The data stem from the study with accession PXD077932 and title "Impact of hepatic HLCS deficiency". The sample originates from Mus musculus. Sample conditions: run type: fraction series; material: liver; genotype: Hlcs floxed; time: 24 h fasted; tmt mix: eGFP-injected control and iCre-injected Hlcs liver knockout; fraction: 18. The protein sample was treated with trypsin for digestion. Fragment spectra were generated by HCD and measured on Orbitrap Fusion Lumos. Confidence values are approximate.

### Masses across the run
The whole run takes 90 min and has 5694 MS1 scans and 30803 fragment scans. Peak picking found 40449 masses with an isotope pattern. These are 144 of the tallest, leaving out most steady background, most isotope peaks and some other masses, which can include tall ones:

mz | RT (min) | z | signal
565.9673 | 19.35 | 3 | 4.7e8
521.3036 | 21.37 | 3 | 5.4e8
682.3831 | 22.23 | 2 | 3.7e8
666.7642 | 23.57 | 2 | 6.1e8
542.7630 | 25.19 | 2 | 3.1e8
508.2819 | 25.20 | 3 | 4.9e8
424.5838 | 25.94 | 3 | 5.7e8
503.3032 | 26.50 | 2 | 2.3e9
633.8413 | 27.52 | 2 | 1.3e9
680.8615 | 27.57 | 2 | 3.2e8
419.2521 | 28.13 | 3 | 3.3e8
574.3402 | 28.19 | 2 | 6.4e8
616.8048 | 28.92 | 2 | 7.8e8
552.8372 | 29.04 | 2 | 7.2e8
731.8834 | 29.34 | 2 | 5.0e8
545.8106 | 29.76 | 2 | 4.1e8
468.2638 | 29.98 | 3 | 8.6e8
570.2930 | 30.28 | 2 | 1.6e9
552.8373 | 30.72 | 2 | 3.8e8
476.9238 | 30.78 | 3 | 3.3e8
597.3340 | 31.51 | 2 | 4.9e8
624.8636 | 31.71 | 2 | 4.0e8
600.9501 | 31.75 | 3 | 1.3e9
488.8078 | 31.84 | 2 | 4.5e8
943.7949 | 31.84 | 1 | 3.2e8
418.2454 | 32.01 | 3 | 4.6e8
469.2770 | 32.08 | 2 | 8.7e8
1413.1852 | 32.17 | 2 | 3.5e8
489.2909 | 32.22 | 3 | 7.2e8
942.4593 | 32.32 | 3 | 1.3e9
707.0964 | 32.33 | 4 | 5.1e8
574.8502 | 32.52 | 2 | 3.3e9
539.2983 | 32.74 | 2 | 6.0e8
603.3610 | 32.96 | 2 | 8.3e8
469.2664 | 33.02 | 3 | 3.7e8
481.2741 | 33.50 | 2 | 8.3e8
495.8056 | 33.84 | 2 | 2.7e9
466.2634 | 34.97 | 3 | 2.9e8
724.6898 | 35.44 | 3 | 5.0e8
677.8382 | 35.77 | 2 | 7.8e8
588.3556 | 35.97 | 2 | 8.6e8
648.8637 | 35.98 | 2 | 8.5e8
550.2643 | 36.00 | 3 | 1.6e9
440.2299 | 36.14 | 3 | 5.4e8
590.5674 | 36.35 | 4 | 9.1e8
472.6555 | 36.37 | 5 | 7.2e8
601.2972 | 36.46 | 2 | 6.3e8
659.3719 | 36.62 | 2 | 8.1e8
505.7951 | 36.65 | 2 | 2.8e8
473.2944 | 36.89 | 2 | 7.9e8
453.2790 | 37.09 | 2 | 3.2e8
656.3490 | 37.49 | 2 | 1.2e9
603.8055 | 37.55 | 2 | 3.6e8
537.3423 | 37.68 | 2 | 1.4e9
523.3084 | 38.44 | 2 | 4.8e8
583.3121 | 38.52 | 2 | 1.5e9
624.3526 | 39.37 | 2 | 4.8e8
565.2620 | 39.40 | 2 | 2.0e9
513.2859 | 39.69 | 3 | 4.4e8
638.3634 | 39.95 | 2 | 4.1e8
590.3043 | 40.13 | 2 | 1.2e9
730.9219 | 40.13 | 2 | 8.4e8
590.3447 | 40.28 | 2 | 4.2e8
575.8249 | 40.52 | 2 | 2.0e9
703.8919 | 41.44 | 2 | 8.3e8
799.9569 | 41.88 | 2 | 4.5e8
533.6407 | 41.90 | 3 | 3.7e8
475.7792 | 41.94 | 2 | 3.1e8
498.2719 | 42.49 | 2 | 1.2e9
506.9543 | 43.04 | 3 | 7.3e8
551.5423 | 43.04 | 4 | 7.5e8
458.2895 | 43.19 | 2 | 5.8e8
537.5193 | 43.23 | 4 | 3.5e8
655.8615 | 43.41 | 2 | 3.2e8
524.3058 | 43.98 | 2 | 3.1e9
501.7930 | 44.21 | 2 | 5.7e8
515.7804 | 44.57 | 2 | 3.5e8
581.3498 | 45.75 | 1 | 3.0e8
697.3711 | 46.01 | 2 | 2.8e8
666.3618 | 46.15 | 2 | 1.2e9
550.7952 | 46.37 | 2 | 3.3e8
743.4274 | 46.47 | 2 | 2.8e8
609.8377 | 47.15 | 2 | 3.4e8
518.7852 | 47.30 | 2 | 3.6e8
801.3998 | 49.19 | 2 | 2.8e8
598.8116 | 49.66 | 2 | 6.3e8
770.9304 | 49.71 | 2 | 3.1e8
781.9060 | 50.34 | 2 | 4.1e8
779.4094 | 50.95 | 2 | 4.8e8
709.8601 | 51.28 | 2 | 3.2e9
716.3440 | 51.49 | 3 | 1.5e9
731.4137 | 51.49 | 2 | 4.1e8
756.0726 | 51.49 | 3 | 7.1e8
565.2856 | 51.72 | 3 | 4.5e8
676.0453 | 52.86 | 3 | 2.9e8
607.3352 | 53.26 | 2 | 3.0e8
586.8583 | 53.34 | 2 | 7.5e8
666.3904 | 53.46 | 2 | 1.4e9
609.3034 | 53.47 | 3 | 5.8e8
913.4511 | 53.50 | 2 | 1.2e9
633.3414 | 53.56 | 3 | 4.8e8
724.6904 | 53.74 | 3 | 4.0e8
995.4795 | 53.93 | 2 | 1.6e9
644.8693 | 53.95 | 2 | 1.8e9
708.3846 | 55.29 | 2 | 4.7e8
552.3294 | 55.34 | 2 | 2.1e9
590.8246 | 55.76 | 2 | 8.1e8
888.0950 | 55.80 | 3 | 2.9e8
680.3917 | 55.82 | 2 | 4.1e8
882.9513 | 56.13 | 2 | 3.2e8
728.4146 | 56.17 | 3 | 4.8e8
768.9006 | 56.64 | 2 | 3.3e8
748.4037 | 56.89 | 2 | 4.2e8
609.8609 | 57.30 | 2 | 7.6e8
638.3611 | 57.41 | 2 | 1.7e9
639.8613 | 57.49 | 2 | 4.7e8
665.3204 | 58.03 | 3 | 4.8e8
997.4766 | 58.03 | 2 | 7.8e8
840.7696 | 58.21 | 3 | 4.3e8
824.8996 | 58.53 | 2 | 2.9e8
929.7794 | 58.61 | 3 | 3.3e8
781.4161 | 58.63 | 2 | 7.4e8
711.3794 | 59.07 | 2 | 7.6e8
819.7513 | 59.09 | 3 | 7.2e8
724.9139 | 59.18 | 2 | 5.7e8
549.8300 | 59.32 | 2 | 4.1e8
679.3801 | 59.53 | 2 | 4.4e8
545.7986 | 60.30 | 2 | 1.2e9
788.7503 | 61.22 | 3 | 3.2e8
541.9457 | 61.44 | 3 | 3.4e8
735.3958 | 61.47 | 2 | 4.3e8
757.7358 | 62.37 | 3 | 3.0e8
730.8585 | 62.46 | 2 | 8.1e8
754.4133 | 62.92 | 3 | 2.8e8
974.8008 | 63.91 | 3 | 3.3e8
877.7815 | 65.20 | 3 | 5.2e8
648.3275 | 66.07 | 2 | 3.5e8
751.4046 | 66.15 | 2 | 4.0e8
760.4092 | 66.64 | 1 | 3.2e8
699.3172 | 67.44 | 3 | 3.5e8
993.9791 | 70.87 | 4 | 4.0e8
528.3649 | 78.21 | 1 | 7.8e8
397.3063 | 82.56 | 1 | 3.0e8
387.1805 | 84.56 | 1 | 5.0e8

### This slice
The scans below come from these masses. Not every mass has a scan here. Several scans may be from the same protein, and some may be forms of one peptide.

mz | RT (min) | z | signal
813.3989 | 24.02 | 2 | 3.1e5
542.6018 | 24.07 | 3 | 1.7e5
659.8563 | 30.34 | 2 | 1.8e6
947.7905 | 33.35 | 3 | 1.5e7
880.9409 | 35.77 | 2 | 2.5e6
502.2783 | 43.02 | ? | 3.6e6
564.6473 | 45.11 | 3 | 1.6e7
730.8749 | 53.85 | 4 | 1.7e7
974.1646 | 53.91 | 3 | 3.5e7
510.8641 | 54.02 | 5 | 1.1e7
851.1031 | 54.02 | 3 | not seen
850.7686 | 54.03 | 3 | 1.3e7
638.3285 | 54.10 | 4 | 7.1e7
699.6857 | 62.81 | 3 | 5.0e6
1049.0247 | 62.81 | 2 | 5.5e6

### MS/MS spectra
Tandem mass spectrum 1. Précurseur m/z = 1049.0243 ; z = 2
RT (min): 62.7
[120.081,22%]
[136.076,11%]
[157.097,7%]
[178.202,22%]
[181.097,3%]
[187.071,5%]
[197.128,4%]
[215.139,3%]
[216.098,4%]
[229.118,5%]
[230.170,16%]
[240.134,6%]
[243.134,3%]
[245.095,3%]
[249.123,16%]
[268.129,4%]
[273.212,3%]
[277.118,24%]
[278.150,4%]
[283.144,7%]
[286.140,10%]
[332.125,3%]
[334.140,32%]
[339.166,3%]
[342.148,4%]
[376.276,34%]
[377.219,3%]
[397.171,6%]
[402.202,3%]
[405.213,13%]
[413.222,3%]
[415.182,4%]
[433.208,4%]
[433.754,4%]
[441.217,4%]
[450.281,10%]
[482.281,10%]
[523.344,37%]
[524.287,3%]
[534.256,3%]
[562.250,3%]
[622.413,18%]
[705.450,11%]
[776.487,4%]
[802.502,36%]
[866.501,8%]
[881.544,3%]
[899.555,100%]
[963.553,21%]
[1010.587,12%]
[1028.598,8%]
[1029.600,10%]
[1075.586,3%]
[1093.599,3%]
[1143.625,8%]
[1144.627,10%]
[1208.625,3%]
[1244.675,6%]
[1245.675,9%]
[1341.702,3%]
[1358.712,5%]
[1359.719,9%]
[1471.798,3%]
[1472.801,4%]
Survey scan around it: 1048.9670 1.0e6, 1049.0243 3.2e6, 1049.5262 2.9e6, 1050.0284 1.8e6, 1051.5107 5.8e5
Annotation:
  376.276 y_1
  523.344 y_2
  622.413 y_3
  866.501 y_5
  963.553 y_6
  277.118 b_2
  334.140 b_3
  433.208 b_4
  562.250 b_5
  705.450 y_4-CH4SO
  802.502 y_5-CH4SO
  899.555 y_6-CH4SO
  1028.598 y_7-CH4SO
  1143.625 y_8-CH4SO
  1244.675 y_9-CH4SO
  1358.712 y_10-CH4SO
  1471.798 y_11-CH4SO
  249.123 a_2
  405.213 a_4
  534.256 a_5
  268.129 internal-EGV-H2O
  286.140 internal-EGV
  342.148 internal-PPM[+15.9949]
  415.182 internal-EGVE
  441.217 internal-PPM[+15.9949]V
  120.081 imm(F)
  230.170 intact tag
  1029.600 y_7-CH4SO iso1
  1144.627 y_8-CH4SO iso1
  1245.675 y_9-CH4SO iso1
  1359.719 y_10-CH4SO iso1
  1472.801 y_11-CH4SO iso1
Possible identities: {"FEGVELNTDEPPM[+15.9949]VFK[+229.1629]": "good, 95%"}
Protein: Ubiquitin carboxyl-terminal hydrolase 14 (Usp14, Q9JMA1)

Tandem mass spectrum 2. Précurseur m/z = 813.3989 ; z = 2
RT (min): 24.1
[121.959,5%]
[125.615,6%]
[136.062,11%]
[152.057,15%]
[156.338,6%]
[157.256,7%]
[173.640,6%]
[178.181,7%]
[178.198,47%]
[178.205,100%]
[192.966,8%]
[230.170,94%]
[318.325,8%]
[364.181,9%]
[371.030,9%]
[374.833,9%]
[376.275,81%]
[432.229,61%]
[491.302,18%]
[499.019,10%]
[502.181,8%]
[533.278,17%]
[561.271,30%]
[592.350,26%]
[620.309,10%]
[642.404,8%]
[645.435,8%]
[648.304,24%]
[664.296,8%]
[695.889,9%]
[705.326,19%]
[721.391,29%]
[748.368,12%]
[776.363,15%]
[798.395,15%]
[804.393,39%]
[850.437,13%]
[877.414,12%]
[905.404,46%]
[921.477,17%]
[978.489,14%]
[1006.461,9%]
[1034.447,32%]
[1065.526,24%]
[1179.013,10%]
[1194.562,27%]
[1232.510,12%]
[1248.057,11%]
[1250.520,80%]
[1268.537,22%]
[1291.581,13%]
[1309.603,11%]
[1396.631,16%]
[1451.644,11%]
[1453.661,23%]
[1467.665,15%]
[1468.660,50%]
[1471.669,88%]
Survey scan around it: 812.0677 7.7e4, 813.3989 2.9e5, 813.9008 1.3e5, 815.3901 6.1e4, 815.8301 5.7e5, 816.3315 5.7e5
Annotation:
  376.275 y_1
  491.302 y_2
  592.350 y_3
  721.391 y_4
  850.437 y_5
  921.477 y_6
  978.489 y_7
  1065.526 y_8
  1194.562 y_9
  1309.603 y_10
  432.229 b_2
  561.271 b_3
  648.304 b_4
  705.326 b_5
  776.363 b_6
  905.404 b_7
  1034.447 b_8
  1250.520 b_10
  1291.581 y_10-H2O
  1232.510 b_10-H2O
  533.278 a_3
  620.309 a_4
  748.368 a_6
  877.414 a_7
  804.393 prec-H2O++
  230.170 intact tag
Possible identities: {"[+229.1629]-SDESGAEETDK[+229.1629]": "firm, 99%"}
Protein: THO complex subunit 2 (Thoc2, B1AZI6)

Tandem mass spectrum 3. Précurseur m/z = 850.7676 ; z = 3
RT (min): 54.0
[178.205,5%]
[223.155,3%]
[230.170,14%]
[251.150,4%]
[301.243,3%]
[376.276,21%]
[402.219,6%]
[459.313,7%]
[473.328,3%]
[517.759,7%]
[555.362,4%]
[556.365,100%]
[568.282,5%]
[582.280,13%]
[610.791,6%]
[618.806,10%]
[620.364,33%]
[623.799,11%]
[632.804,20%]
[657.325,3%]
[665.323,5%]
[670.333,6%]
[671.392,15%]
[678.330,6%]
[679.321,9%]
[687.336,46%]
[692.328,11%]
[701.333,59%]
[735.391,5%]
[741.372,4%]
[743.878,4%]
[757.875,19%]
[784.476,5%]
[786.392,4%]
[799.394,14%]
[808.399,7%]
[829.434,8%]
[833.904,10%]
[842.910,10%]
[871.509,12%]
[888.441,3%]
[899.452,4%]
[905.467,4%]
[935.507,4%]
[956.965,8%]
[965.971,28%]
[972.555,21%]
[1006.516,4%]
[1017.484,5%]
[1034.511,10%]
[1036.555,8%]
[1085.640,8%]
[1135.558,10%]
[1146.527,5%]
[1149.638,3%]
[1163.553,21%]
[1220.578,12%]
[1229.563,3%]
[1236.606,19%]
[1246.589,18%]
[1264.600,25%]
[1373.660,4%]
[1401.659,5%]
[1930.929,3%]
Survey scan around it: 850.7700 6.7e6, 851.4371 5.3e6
Annotation:
  376.276 y_1
  620.364 y_3
  735.391 y_4
  935.507 y_6
  1036.555 y_7
  1149.638 y_8
  402.219 b_2
  905.467 b_6
  1034.511 b_7
  517.759 b_7++
  1163.553 b_8
  582.280 b_8++
  1264.600 b_9
  632.804 b_9++
  1401.659 b_10
  701.333 b_10++
  757.875 b_11++
  808.399 b_12++
  1930.929 b_15
  965.971 b_15++
  459.313 y_2-CH4SO
  556.365 y_3-CH4SO
  671.392 y_4-CH4SO
  784.476 y_5-CH4SO
  871.509 y_6-CH4SO
  972.555 y_7-CH4SO
  1085.640 y_8-CH4SO
  670.333 b_4-NH3
  741.372 b_5-NH3
  888.441 b_6-NH3
  1017.484 b_7-NH3
  1146.527 b_8-NH3
  1246.589 b_9-H2O
  623.799 b_9-H2O++
  692.328 b_10-H2O++
  799.394 b_12-H2O++
  842.910 b_13-H2O++
  899.452 b_14-H2O++
  956.965 b_15-H2O++
  1006.516 a_7
  1135.558 a_8
  1236.606 a_9
  1373.660 a_10
  829.434 prec-CH4SO+++
  223.155 internal-HL-CO
  251.150 internal-HL
  230.170 intact tag
Possible identities: {"[+229.1629]-GDREAFEETHLTSLDPM[+15.9949]K[+229.1629]": "firm, 98%"}
Protein: Pyridoxine-5'-phosphate oxidase (Pnpo, Q91XF0)

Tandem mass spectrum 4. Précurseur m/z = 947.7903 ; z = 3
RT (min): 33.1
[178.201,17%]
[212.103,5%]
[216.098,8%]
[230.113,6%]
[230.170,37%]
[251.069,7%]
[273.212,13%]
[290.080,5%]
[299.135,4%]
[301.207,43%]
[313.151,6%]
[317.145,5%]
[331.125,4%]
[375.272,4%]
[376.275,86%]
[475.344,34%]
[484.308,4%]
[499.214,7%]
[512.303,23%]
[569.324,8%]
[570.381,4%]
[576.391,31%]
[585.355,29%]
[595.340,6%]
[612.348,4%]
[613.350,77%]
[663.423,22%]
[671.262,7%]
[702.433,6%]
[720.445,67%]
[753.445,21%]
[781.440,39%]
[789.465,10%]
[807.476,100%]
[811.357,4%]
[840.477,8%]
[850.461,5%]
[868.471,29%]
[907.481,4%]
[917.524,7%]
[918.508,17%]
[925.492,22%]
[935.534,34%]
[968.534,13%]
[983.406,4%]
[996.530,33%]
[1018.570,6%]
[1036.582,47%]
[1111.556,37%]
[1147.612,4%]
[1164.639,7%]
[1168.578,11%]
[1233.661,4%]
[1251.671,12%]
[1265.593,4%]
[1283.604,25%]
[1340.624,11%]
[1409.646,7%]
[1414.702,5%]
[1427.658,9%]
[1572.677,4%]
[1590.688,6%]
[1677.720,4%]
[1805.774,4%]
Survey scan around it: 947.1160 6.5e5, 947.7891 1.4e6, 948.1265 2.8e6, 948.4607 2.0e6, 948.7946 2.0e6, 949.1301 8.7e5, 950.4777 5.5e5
Annotation: -
Possible identities: no confident match

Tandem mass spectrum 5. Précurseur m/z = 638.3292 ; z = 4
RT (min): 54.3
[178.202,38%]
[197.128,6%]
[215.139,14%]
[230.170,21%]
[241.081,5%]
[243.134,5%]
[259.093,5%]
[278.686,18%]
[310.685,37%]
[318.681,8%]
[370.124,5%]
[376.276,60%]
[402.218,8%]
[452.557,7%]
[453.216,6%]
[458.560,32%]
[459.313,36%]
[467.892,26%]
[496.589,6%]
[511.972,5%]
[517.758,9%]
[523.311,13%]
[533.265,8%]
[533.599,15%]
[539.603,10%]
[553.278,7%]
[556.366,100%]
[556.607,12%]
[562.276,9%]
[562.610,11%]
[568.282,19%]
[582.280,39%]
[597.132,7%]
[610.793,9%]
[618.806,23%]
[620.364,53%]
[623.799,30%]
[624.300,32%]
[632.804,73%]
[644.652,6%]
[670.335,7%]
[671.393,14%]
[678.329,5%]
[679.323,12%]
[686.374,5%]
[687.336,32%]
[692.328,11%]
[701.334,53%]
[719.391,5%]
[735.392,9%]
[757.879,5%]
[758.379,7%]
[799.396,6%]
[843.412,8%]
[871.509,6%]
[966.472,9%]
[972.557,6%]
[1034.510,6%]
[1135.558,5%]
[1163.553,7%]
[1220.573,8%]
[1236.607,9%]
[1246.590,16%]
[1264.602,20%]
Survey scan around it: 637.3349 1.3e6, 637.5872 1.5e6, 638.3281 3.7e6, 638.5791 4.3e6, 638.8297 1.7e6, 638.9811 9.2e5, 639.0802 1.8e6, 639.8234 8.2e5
Same neutral mass as scan 3, at another charge and at about the same time. The peaks in common include that scan's b_8++, b_9, b_9++, b_10++, b_11++, y_1, y_3 and y_4.
Annotation:
  376.276 y_1
  523.311 y_2
  620.364 y_3
  310.685 y_3++
  735.392 y_4
  402.218 b_2
  1034.510 b_7
  517.758 b_7++
  1163.553 b_8
  582.280 b_8++
  1264.602 b_9
  632.804 b_9++
  701.334 b_10++
  467.892 b_10+++
  757.879 b_11++
  568.282 b_13+++
  459.313 y_2-CH4SO
  556.366 y_3-CH4SO
  278.686 y_3-CH4SO++
  671.393 y_4-CH4SO
  871.509 y_6-CH4SO
  972.557 y_7-CH4SO
  670.335 b_4-NH3
  1246.590 b_9-H2O
  623.799 b_9-H2O++
  692.328 b_10-H2O++
  799.396 b_12-H2O++
  1135.558 a_8
  1236.607 a_9
  197.128 internal-LT-H2O
  215.139 internal-LT
  241.081 internal-EE-H2O
  259.093 internal-EE
  230.170 intact tag
  624.300 b_9-H2O++ iso1
  758.379 b_11++ iso1
Possible identities: {"[+229.1629]-GDREAFEETHLTSLDPM[+15.9949]K[+229.1629]": "firm, 99%"}
Protein: Pyridoxine-5'-phosphate oxidase (Pnpo, Q91XF0)

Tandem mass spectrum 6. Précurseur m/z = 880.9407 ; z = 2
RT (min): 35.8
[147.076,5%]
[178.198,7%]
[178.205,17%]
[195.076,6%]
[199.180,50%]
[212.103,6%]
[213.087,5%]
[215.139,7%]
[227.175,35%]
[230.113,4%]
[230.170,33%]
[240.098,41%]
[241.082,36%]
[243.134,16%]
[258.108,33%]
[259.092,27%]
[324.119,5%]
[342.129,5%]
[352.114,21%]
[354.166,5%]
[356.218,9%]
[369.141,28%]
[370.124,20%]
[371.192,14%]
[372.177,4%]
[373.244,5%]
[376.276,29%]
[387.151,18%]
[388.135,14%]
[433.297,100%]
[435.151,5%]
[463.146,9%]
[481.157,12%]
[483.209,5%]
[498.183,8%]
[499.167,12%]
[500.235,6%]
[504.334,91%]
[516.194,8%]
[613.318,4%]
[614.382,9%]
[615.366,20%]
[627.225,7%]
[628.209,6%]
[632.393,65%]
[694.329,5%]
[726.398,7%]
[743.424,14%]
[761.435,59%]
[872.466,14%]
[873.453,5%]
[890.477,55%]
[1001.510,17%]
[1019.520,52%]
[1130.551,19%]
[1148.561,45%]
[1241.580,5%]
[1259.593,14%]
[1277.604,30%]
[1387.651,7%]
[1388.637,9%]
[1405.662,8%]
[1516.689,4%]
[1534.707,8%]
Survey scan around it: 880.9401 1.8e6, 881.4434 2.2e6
Annotation:
  376.276 y_1
  433.297 y_2
  504.334 y_3
  632.393 y_4
  761.435 y_5
  890.477 y_6
  1019.520 y_7
  1148.561 y_8
  1277.604 y_9
  1405.662 y_10
  1534.707 y_11
  227.175 b_2
  356.218 b_3
  613.318 b_5
  614.382 y_4-H2O
  615.366 y_4-NH3
  743.424 y_5-H2O
  872.466 y_6-H2O
  873.453 y_6-NH3
  1001.510 y_7-H2O
  1130.551 y_8-H2O
  1259.593 y_9-H2O
  1387.651 y_10-H2O
  1388.637 y_10-NH3
  694.329 y_10-H2O++
  1516.689 y_11-H2O
  199.180 a_2
  215.139 internal-LE-CO
  230.113 internal-EQ-CO
  240.098 internal-EQ-H2O
  241.082 internal-EE-H2O
  243.134 internal-LE
  258.108 internal-EQ
  259.092 internal-EE
  369.141 internal-EQE-H2O
  370.124 internal-EEE-H2O
  371.192 internal-LEQ
  387.151 internal-EQE
  388.135 internal-EEE
  500.235 internal-LEQE
  516.194 internal-EQEE
  230.170 intact tag
Possible identities: {"ILEQEEEEEQAGK[+229.1629]": "firm, 99%"}
Protein: Serrate RNA effector molecule homolog (Srrt, Q99MR6)

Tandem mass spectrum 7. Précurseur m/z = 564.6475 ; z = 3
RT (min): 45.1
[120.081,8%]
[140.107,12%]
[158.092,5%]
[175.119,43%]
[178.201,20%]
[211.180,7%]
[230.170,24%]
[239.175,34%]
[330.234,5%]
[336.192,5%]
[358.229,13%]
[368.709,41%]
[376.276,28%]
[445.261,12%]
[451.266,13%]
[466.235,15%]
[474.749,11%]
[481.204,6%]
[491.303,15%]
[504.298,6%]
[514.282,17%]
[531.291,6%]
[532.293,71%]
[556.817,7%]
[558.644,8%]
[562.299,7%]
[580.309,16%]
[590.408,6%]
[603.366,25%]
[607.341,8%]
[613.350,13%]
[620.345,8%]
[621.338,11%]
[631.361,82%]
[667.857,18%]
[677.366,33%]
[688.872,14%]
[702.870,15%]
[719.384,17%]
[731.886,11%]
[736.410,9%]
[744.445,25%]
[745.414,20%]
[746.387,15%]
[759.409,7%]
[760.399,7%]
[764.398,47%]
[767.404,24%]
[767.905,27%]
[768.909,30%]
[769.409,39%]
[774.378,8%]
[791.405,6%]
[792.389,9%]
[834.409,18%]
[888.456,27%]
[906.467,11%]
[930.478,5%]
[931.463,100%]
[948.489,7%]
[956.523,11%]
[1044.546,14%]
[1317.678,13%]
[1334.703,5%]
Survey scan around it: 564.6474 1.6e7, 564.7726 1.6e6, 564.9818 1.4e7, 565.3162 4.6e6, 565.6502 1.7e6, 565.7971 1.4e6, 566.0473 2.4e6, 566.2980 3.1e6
Annotation:
  175.119 y_1
  451.266 y_3
  580.309 y_4
  736.410 y_5
  368.709 y_5++
  948.489 y_7
  474.749 y_7++
  531.291 y_8++
  1334.703 y_11
  667.857 y_11++
  358.229 b_1
  445.261 b_2
  532.293 b_3
  631.361 b_4
  744.445 b_5
  956.523 b_7
  556.817 b_8++
  621.338 b_9++
  702.870 b_10++
  759.409 b_11++
  158.092 y_1-NH3
  562.299 y_4-H2O
  719.384 y_5-NH3
  834.409 y_6-NH3
  930.478 y_7-H2O
  931.463 y_7-NH3
  466.235 y_7-NH3++
  1044.546 y_8-NH3
  1317.678 y_11-NH3
  514.282 b_3-H2O
  613.350 b_4-H2O
  330.234 a_1
  504.298 a_3
  603.366 a_4
  558.644 prec-H2O+++
  774.378 internal-PDREYL
  230.170 intact tag
Possible identities: {"[+229.1629]-QSSVIPDREYLR": "firm, 99%"}
Protein: Pyridoxine-5'-phosphate oxidase (Pnpo, Q91XF0)

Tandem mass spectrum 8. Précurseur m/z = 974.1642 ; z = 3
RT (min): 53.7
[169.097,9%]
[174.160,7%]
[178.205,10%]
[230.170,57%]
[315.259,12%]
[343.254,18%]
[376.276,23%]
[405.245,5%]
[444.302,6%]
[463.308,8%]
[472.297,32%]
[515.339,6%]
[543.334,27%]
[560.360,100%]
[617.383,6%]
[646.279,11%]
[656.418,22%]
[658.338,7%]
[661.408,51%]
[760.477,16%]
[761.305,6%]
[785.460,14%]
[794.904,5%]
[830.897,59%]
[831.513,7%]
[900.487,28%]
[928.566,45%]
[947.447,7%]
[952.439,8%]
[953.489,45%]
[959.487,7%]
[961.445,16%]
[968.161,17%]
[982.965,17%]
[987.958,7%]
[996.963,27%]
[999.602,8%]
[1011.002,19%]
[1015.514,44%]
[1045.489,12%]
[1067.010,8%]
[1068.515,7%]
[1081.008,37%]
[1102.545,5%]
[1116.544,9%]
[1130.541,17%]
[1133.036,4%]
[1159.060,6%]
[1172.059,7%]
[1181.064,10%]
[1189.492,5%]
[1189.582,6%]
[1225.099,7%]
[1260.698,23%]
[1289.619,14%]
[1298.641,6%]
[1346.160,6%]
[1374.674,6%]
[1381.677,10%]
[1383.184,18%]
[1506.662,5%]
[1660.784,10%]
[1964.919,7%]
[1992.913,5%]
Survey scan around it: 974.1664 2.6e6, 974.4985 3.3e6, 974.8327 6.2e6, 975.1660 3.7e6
Annotation:
  376.276 y_1
  463.308 y_2
  560.360 y_3
  661.408 y_4
  760.477 y_5
  831.513 y_6
  928.566 y_7
  999.602 y_8
  1260.698 y_11
  953.489 y_17++
  1011.002 y_18++
  1068.515 y_19++
  1133.036 y_20++
  1189.582 y_21++
  1225.099 y_22++
  1289.619 y_23++
  343.254 b_1
  472.297 b_2
  543.334 b_3
  656.418 b_4
  785.460 b_5
  900.487 b_6
  1015.514 b_7
  1102.545 b_8
  658.338 b_10++
  1660.784 b_13
  830.897 b_13++
  961.445 b_16++
  1992.913 b_17
  996.963 b_17++
  1045.489 b_18++
  1081.008 b_19++
  1130.541 b_20++
  1181.064 b_21++
  794.904 y_14-NH3++
  1298.641 b_10-NH3
  952.439 b_16-H2O++
  987.958 b_17-H2O++
  1172.059 b_21-H2O++
  315.259 a_1
  444.302 a_2
  515.339 a_3
  1964.919 a_17
  968.161 prec-H2O+++
  169.097 internal-AP
  230.170 intact tag
Possible identities: {"[+229.1629]-LEAIEDDSGRETDSSSAPAVTPSK[+229.1629]": "firm, 99%"}
Protein: Ubiquitin carboxyl-terminal hydrolase 14 (Usp14, Q9JMA1)

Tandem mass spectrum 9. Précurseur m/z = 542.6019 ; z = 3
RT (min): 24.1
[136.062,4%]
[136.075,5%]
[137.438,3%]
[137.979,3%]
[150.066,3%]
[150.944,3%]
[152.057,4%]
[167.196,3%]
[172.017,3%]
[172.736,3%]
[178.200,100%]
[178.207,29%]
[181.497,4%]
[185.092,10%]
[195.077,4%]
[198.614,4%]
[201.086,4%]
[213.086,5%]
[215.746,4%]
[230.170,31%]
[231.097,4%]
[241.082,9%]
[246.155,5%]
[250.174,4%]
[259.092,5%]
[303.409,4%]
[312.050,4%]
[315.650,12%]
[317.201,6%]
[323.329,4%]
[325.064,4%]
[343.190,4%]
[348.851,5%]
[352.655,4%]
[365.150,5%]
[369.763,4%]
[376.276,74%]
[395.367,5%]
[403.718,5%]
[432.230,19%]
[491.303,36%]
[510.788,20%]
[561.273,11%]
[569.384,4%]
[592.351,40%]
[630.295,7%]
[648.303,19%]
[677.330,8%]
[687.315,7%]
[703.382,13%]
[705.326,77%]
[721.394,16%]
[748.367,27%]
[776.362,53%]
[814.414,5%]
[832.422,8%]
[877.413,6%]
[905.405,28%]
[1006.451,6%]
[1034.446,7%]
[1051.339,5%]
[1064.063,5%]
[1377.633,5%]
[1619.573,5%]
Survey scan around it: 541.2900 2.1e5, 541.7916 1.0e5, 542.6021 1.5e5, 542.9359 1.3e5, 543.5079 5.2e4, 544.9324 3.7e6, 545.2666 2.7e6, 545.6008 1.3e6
Same neutral mass as scan 2, in a different charge state and at about the same time. The peaks in common include that scan's b_5, b_6, b_7, b_8, y_1, y_2, y_3 and y_4.
Annotation:
  376.276 y_1
  491.303 y_2
  246.155 y_2++
  592.351 y_3
  721.394 y_4
  317.201 b_1
  432.230 b_2
  561.273 b_3
  648.303 b_4
  705.326 b_5
  776.362 b_6
  905.405 b_7
  1034.446 b_8
  703.382 y_4-H2O
  832.422 y_5-H2O
  630.295 b_4-H2O
  687.315 b_5-H2O
  677.330 a_5
  748.367 a_6
  877.413 a_7
  1006.451 a_8
  201.086 internal-AE
  213.086 internal-ET-H2O
  231.097 internal-ET
  241.082 internal-EE-H2O
  259.092 internal-EE
  230.170 intact tag
Possible identities: {"[+229.1629]-SDESGAEETDK[+229.1629]": "firm, 99%"}
Protein: THO complex subunit 2 (Thoc2, B1AZI6)

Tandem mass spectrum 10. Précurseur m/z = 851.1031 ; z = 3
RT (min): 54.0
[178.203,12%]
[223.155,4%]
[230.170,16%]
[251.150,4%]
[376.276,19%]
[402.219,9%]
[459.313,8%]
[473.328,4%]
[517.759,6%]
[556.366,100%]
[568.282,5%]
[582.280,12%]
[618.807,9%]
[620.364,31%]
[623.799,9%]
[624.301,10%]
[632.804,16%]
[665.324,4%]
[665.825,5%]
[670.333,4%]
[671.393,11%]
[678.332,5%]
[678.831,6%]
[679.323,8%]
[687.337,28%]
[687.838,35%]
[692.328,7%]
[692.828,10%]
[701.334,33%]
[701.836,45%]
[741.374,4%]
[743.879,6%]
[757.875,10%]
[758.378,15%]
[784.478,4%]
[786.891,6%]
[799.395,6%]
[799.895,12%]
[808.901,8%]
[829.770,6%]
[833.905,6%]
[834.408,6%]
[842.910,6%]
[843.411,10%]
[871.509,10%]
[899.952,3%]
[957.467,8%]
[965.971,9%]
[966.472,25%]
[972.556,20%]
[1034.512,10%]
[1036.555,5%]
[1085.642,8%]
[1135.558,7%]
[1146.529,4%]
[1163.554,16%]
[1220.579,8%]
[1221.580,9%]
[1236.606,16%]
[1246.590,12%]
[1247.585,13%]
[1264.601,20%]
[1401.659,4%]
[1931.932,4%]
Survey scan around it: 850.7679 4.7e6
Annotation:
  376.276 y_1
  620.364 y_3
  1036.555 y_7
  402.219 b_2
  1034.512 b_7
  517.759 b_7++
  1163.554 b_8
  582.280 b_8++
  1264.601 b_9
  632.804 b_9++
  1401.659 b_10
  701.334 b_10++
  757.875 b_11++
  965.971 b_15++
  459.313 y_2-CH4SO
  556.366 y_3-CH4SO
  671.393 y_4-CH4SO
  784.478 y_5-CH4SO
  871.509 y_6-CH4SO
  972.556 y_7-CH4SO
  1085.642 y_8-CH4SO
  670.333 b_4-NH3
  741.374 b_5-NH3
  1146.529 b_8-NH3
  1246.590 b_9-H2O
  1247.585 b_9-NH3
  623.799 b_9-H2O++
  692.328 b_10-H2O++
  799.395 b_12-H2O++
  842.910 b_13-H2O++
  899.952 b_14-NH3++
  957.467 b_15-NH3++
  1135.558 a_8
  1236.606 a_9
  223.155 internal-HL-CO
  251.150 internal-HL
  230.170 intact tag
  624.301 b_9-H2O++ iso1
  692.828 b_10-H2O++ iso1
  701.836 b_10++ iso1
  758.378 b_11++ iso1
  799.895 b_12-H2O++ iso1
  843.411 b_13-H2O++ iso1
  966.472 b_15++ iso1
Possible identities: {"[+229.1629]-GDREAFEETHLTSLDPM[+15.9949]K[+229.1629] isolated at M+1": "good, 85%"}
Protein: Pyridoxine-5'-phosphate oxidase (Pnpo, Q91XF0)

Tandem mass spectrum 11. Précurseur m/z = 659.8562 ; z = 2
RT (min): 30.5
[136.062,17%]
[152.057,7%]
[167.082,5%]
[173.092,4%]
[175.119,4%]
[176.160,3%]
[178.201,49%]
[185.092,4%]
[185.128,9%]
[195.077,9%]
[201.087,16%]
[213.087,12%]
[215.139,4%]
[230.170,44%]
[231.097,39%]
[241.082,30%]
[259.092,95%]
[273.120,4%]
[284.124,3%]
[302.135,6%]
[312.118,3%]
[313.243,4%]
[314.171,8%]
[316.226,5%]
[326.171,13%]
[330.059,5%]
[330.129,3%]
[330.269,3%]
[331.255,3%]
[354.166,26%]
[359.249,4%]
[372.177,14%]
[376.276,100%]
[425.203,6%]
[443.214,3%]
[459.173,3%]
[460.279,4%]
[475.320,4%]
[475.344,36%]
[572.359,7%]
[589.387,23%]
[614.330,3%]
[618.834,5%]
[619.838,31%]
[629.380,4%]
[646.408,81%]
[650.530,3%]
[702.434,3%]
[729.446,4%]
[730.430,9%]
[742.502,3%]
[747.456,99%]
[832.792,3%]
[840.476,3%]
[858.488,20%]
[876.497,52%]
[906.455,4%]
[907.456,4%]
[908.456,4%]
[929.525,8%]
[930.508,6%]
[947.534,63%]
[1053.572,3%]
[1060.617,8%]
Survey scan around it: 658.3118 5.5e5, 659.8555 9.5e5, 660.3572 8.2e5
Annotation:
  376.276 y_1
  475.344 y_2
  589.387 y_3
  646.408 y_4
  747.456 y_5
  876.497 y_6
  947.534 y_7
  1060.617 y_8
  259.092 b_2
  372.177 b_3
  443.214 b_4
  359.249 y_1-NH3
  572.359 y_3-NH3
  629.380 y_4-NH3
  729.446 y_5-H2O
  730.430 y_5-NH3
  858.488 y_6-H2O
  929.525 y_7-H2O
  930.508 y_7-NH3
  241.082 b_2-H2O
  354.166 b_3-H2O
  425.203 b_4-H2O
  231.097 a_2
  173.092 internal-AE-CO
  185.128 internal-IA
  201.087 internal-AE
  273.120 internal-TGN
  284.124 internal-AET-H2O
  302.135 internal-AET
  314.171 internal-EIA
  230.170 intact tag
Possible identities: {"EEIAETGNVK[+229.1629]": "firm, 99%"}
Protein: ATP-binding cassette sub-family C member 3 (Abcc3, B2RX12)

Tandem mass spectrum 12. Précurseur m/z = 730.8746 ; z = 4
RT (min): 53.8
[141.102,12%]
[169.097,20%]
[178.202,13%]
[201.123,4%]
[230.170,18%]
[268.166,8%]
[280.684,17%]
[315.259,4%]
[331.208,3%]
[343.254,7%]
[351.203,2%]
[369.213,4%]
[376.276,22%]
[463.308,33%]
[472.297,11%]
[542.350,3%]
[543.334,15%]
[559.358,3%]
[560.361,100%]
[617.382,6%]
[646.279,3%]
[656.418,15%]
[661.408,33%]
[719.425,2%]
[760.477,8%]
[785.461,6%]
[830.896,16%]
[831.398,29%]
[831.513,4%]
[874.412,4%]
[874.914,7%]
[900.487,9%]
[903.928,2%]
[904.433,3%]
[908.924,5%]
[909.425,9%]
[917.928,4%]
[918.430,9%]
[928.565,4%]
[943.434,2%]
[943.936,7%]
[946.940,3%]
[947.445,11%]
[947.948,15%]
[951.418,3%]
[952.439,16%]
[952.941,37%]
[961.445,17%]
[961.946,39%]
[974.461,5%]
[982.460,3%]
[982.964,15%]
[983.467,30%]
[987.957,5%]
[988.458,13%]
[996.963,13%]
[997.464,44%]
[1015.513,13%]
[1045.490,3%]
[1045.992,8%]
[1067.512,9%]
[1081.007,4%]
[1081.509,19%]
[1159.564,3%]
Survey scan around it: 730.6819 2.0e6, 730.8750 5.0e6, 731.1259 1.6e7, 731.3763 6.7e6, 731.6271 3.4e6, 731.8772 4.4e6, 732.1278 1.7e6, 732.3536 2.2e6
The same neutral mass as scan 8, at another charge and at about the same time. Recurring here: scan 8's b_19++, y_1, y_2, y_3, y_4, y_5, y_6 and y_7.
Annotation:
  376.276 y_1
  463.308 y_2
  560.361 y_3
  280.684 y_3++
  661.408 y_4
  331.208 y_4++
  760.477 y_5
  831.513 y_6
  928.565 y_7
  343.254 b_1
  472.297 b_2
  543.334 b_3
  656.418 b_4
  785.461 b_5
  900.487 b_6
  1015.513 b_7
  1159.564 b_9
  830.896 b_13++
  874.412 b_14++
  917.928 b_15++
  961.445 b_16++
  996.963 b_17++
  1045.490 b_18++
  1081.007 b_19++
  542.350 y_3-H2O
  908.924 b_15-H2O++
  952.439 b_16-H2O++
  952.941 b_16-NH3++
  987.957 b_17-H2O++
  988.458 b_17-NH3++
  315.259 a_1
  141.102 internal-AP-CO
  169.097 internal-AP
  201.123 internal-VT
  268.166 internal-PAV
  369.213 internal-PAVT
  230.170 intact tag
  831.398 b_13++ iso1
  874.914 b_14++ iso1
  909.425 b_15-H2O++ iso1
Possible identities: {"[+229.1629]-LEAIEDDSGRETDSSSAPAVTPSK[+229.1629]": "firm, 99%"}
Protein: Ubiquitin carboxyl-terminal hydrolase 14 (Usp14, Q9JMA1)

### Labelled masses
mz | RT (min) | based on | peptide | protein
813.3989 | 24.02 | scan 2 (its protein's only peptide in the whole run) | [+229.1629]-SDESGAEETDK[+229.1629] | Thoc2 (rests on one peptide)
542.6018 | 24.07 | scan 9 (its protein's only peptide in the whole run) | [+229.1629]-SDESGAEETDK[+229.1629] | Thoc2 (rests on one peptide)
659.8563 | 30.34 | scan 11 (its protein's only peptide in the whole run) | EEIAETGNVK[+229.1629] | Abcc3 (rests on one peptide)
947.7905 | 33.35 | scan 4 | unknown | -
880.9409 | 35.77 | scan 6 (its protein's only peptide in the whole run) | ILEQEEEEEQAGK[+229.1629] | Srrt (rests on one peptide)
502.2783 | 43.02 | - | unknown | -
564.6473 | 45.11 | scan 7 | [+229.1629]-QSSVIPDREYLR | Pnpo
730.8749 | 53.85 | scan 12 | [+229.1629]-LEAIEDDSGRETDSSSAPAVTPSK[+229.1629] | Usp14
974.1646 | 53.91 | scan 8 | [+229.1629]-LEAIEDDSGRETDSSSAPAVTPSK[+229.1629] | Usp14
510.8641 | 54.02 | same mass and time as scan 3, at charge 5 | [+229.1629]-GDREAFEETHLTSLDPM[+15.9949]K[+229.1629] | Pnpo
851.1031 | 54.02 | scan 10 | [+229.1629]-GDREAFEETHLTSLDPM[+15.9949]K[+229.1629] isolated at M+1 | Pnpo
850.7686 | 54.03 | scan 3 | [+229.1629]-GDREAFEETHLTSLDPM[+15.9949]K[+229.1629] | Pnpo
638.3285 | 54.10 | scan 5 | [+229.1629]-GDREAFEETHLTSLDPM[+15.9949]K[+229.1629] | Pnpo
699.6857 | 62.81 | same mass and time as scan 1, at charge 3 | FEGVELNTDEPPM[+15.9949]VFK[+229.1629] | Usp14
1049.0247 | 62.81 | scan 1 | FEGVELNTDEPPM[+15.9949]VFK[+229.1629] | Usp14

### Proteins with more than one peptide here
- Scans 1, 8 and 12: 2 peptides of Ubiquitin carboxyl-terminal hydrolase 14 (Usp14, Q9JMA1). These scans cover residues 15-30 and 215-238 of its 493 residues.
- Scans 3, 5, 7 and 10: 2 peptides of Pyridoxine-5'-phosphate oxidase (Pnpo, Q91XF0). These scans cover residues 43-60 and 174-185 of its 261 residues.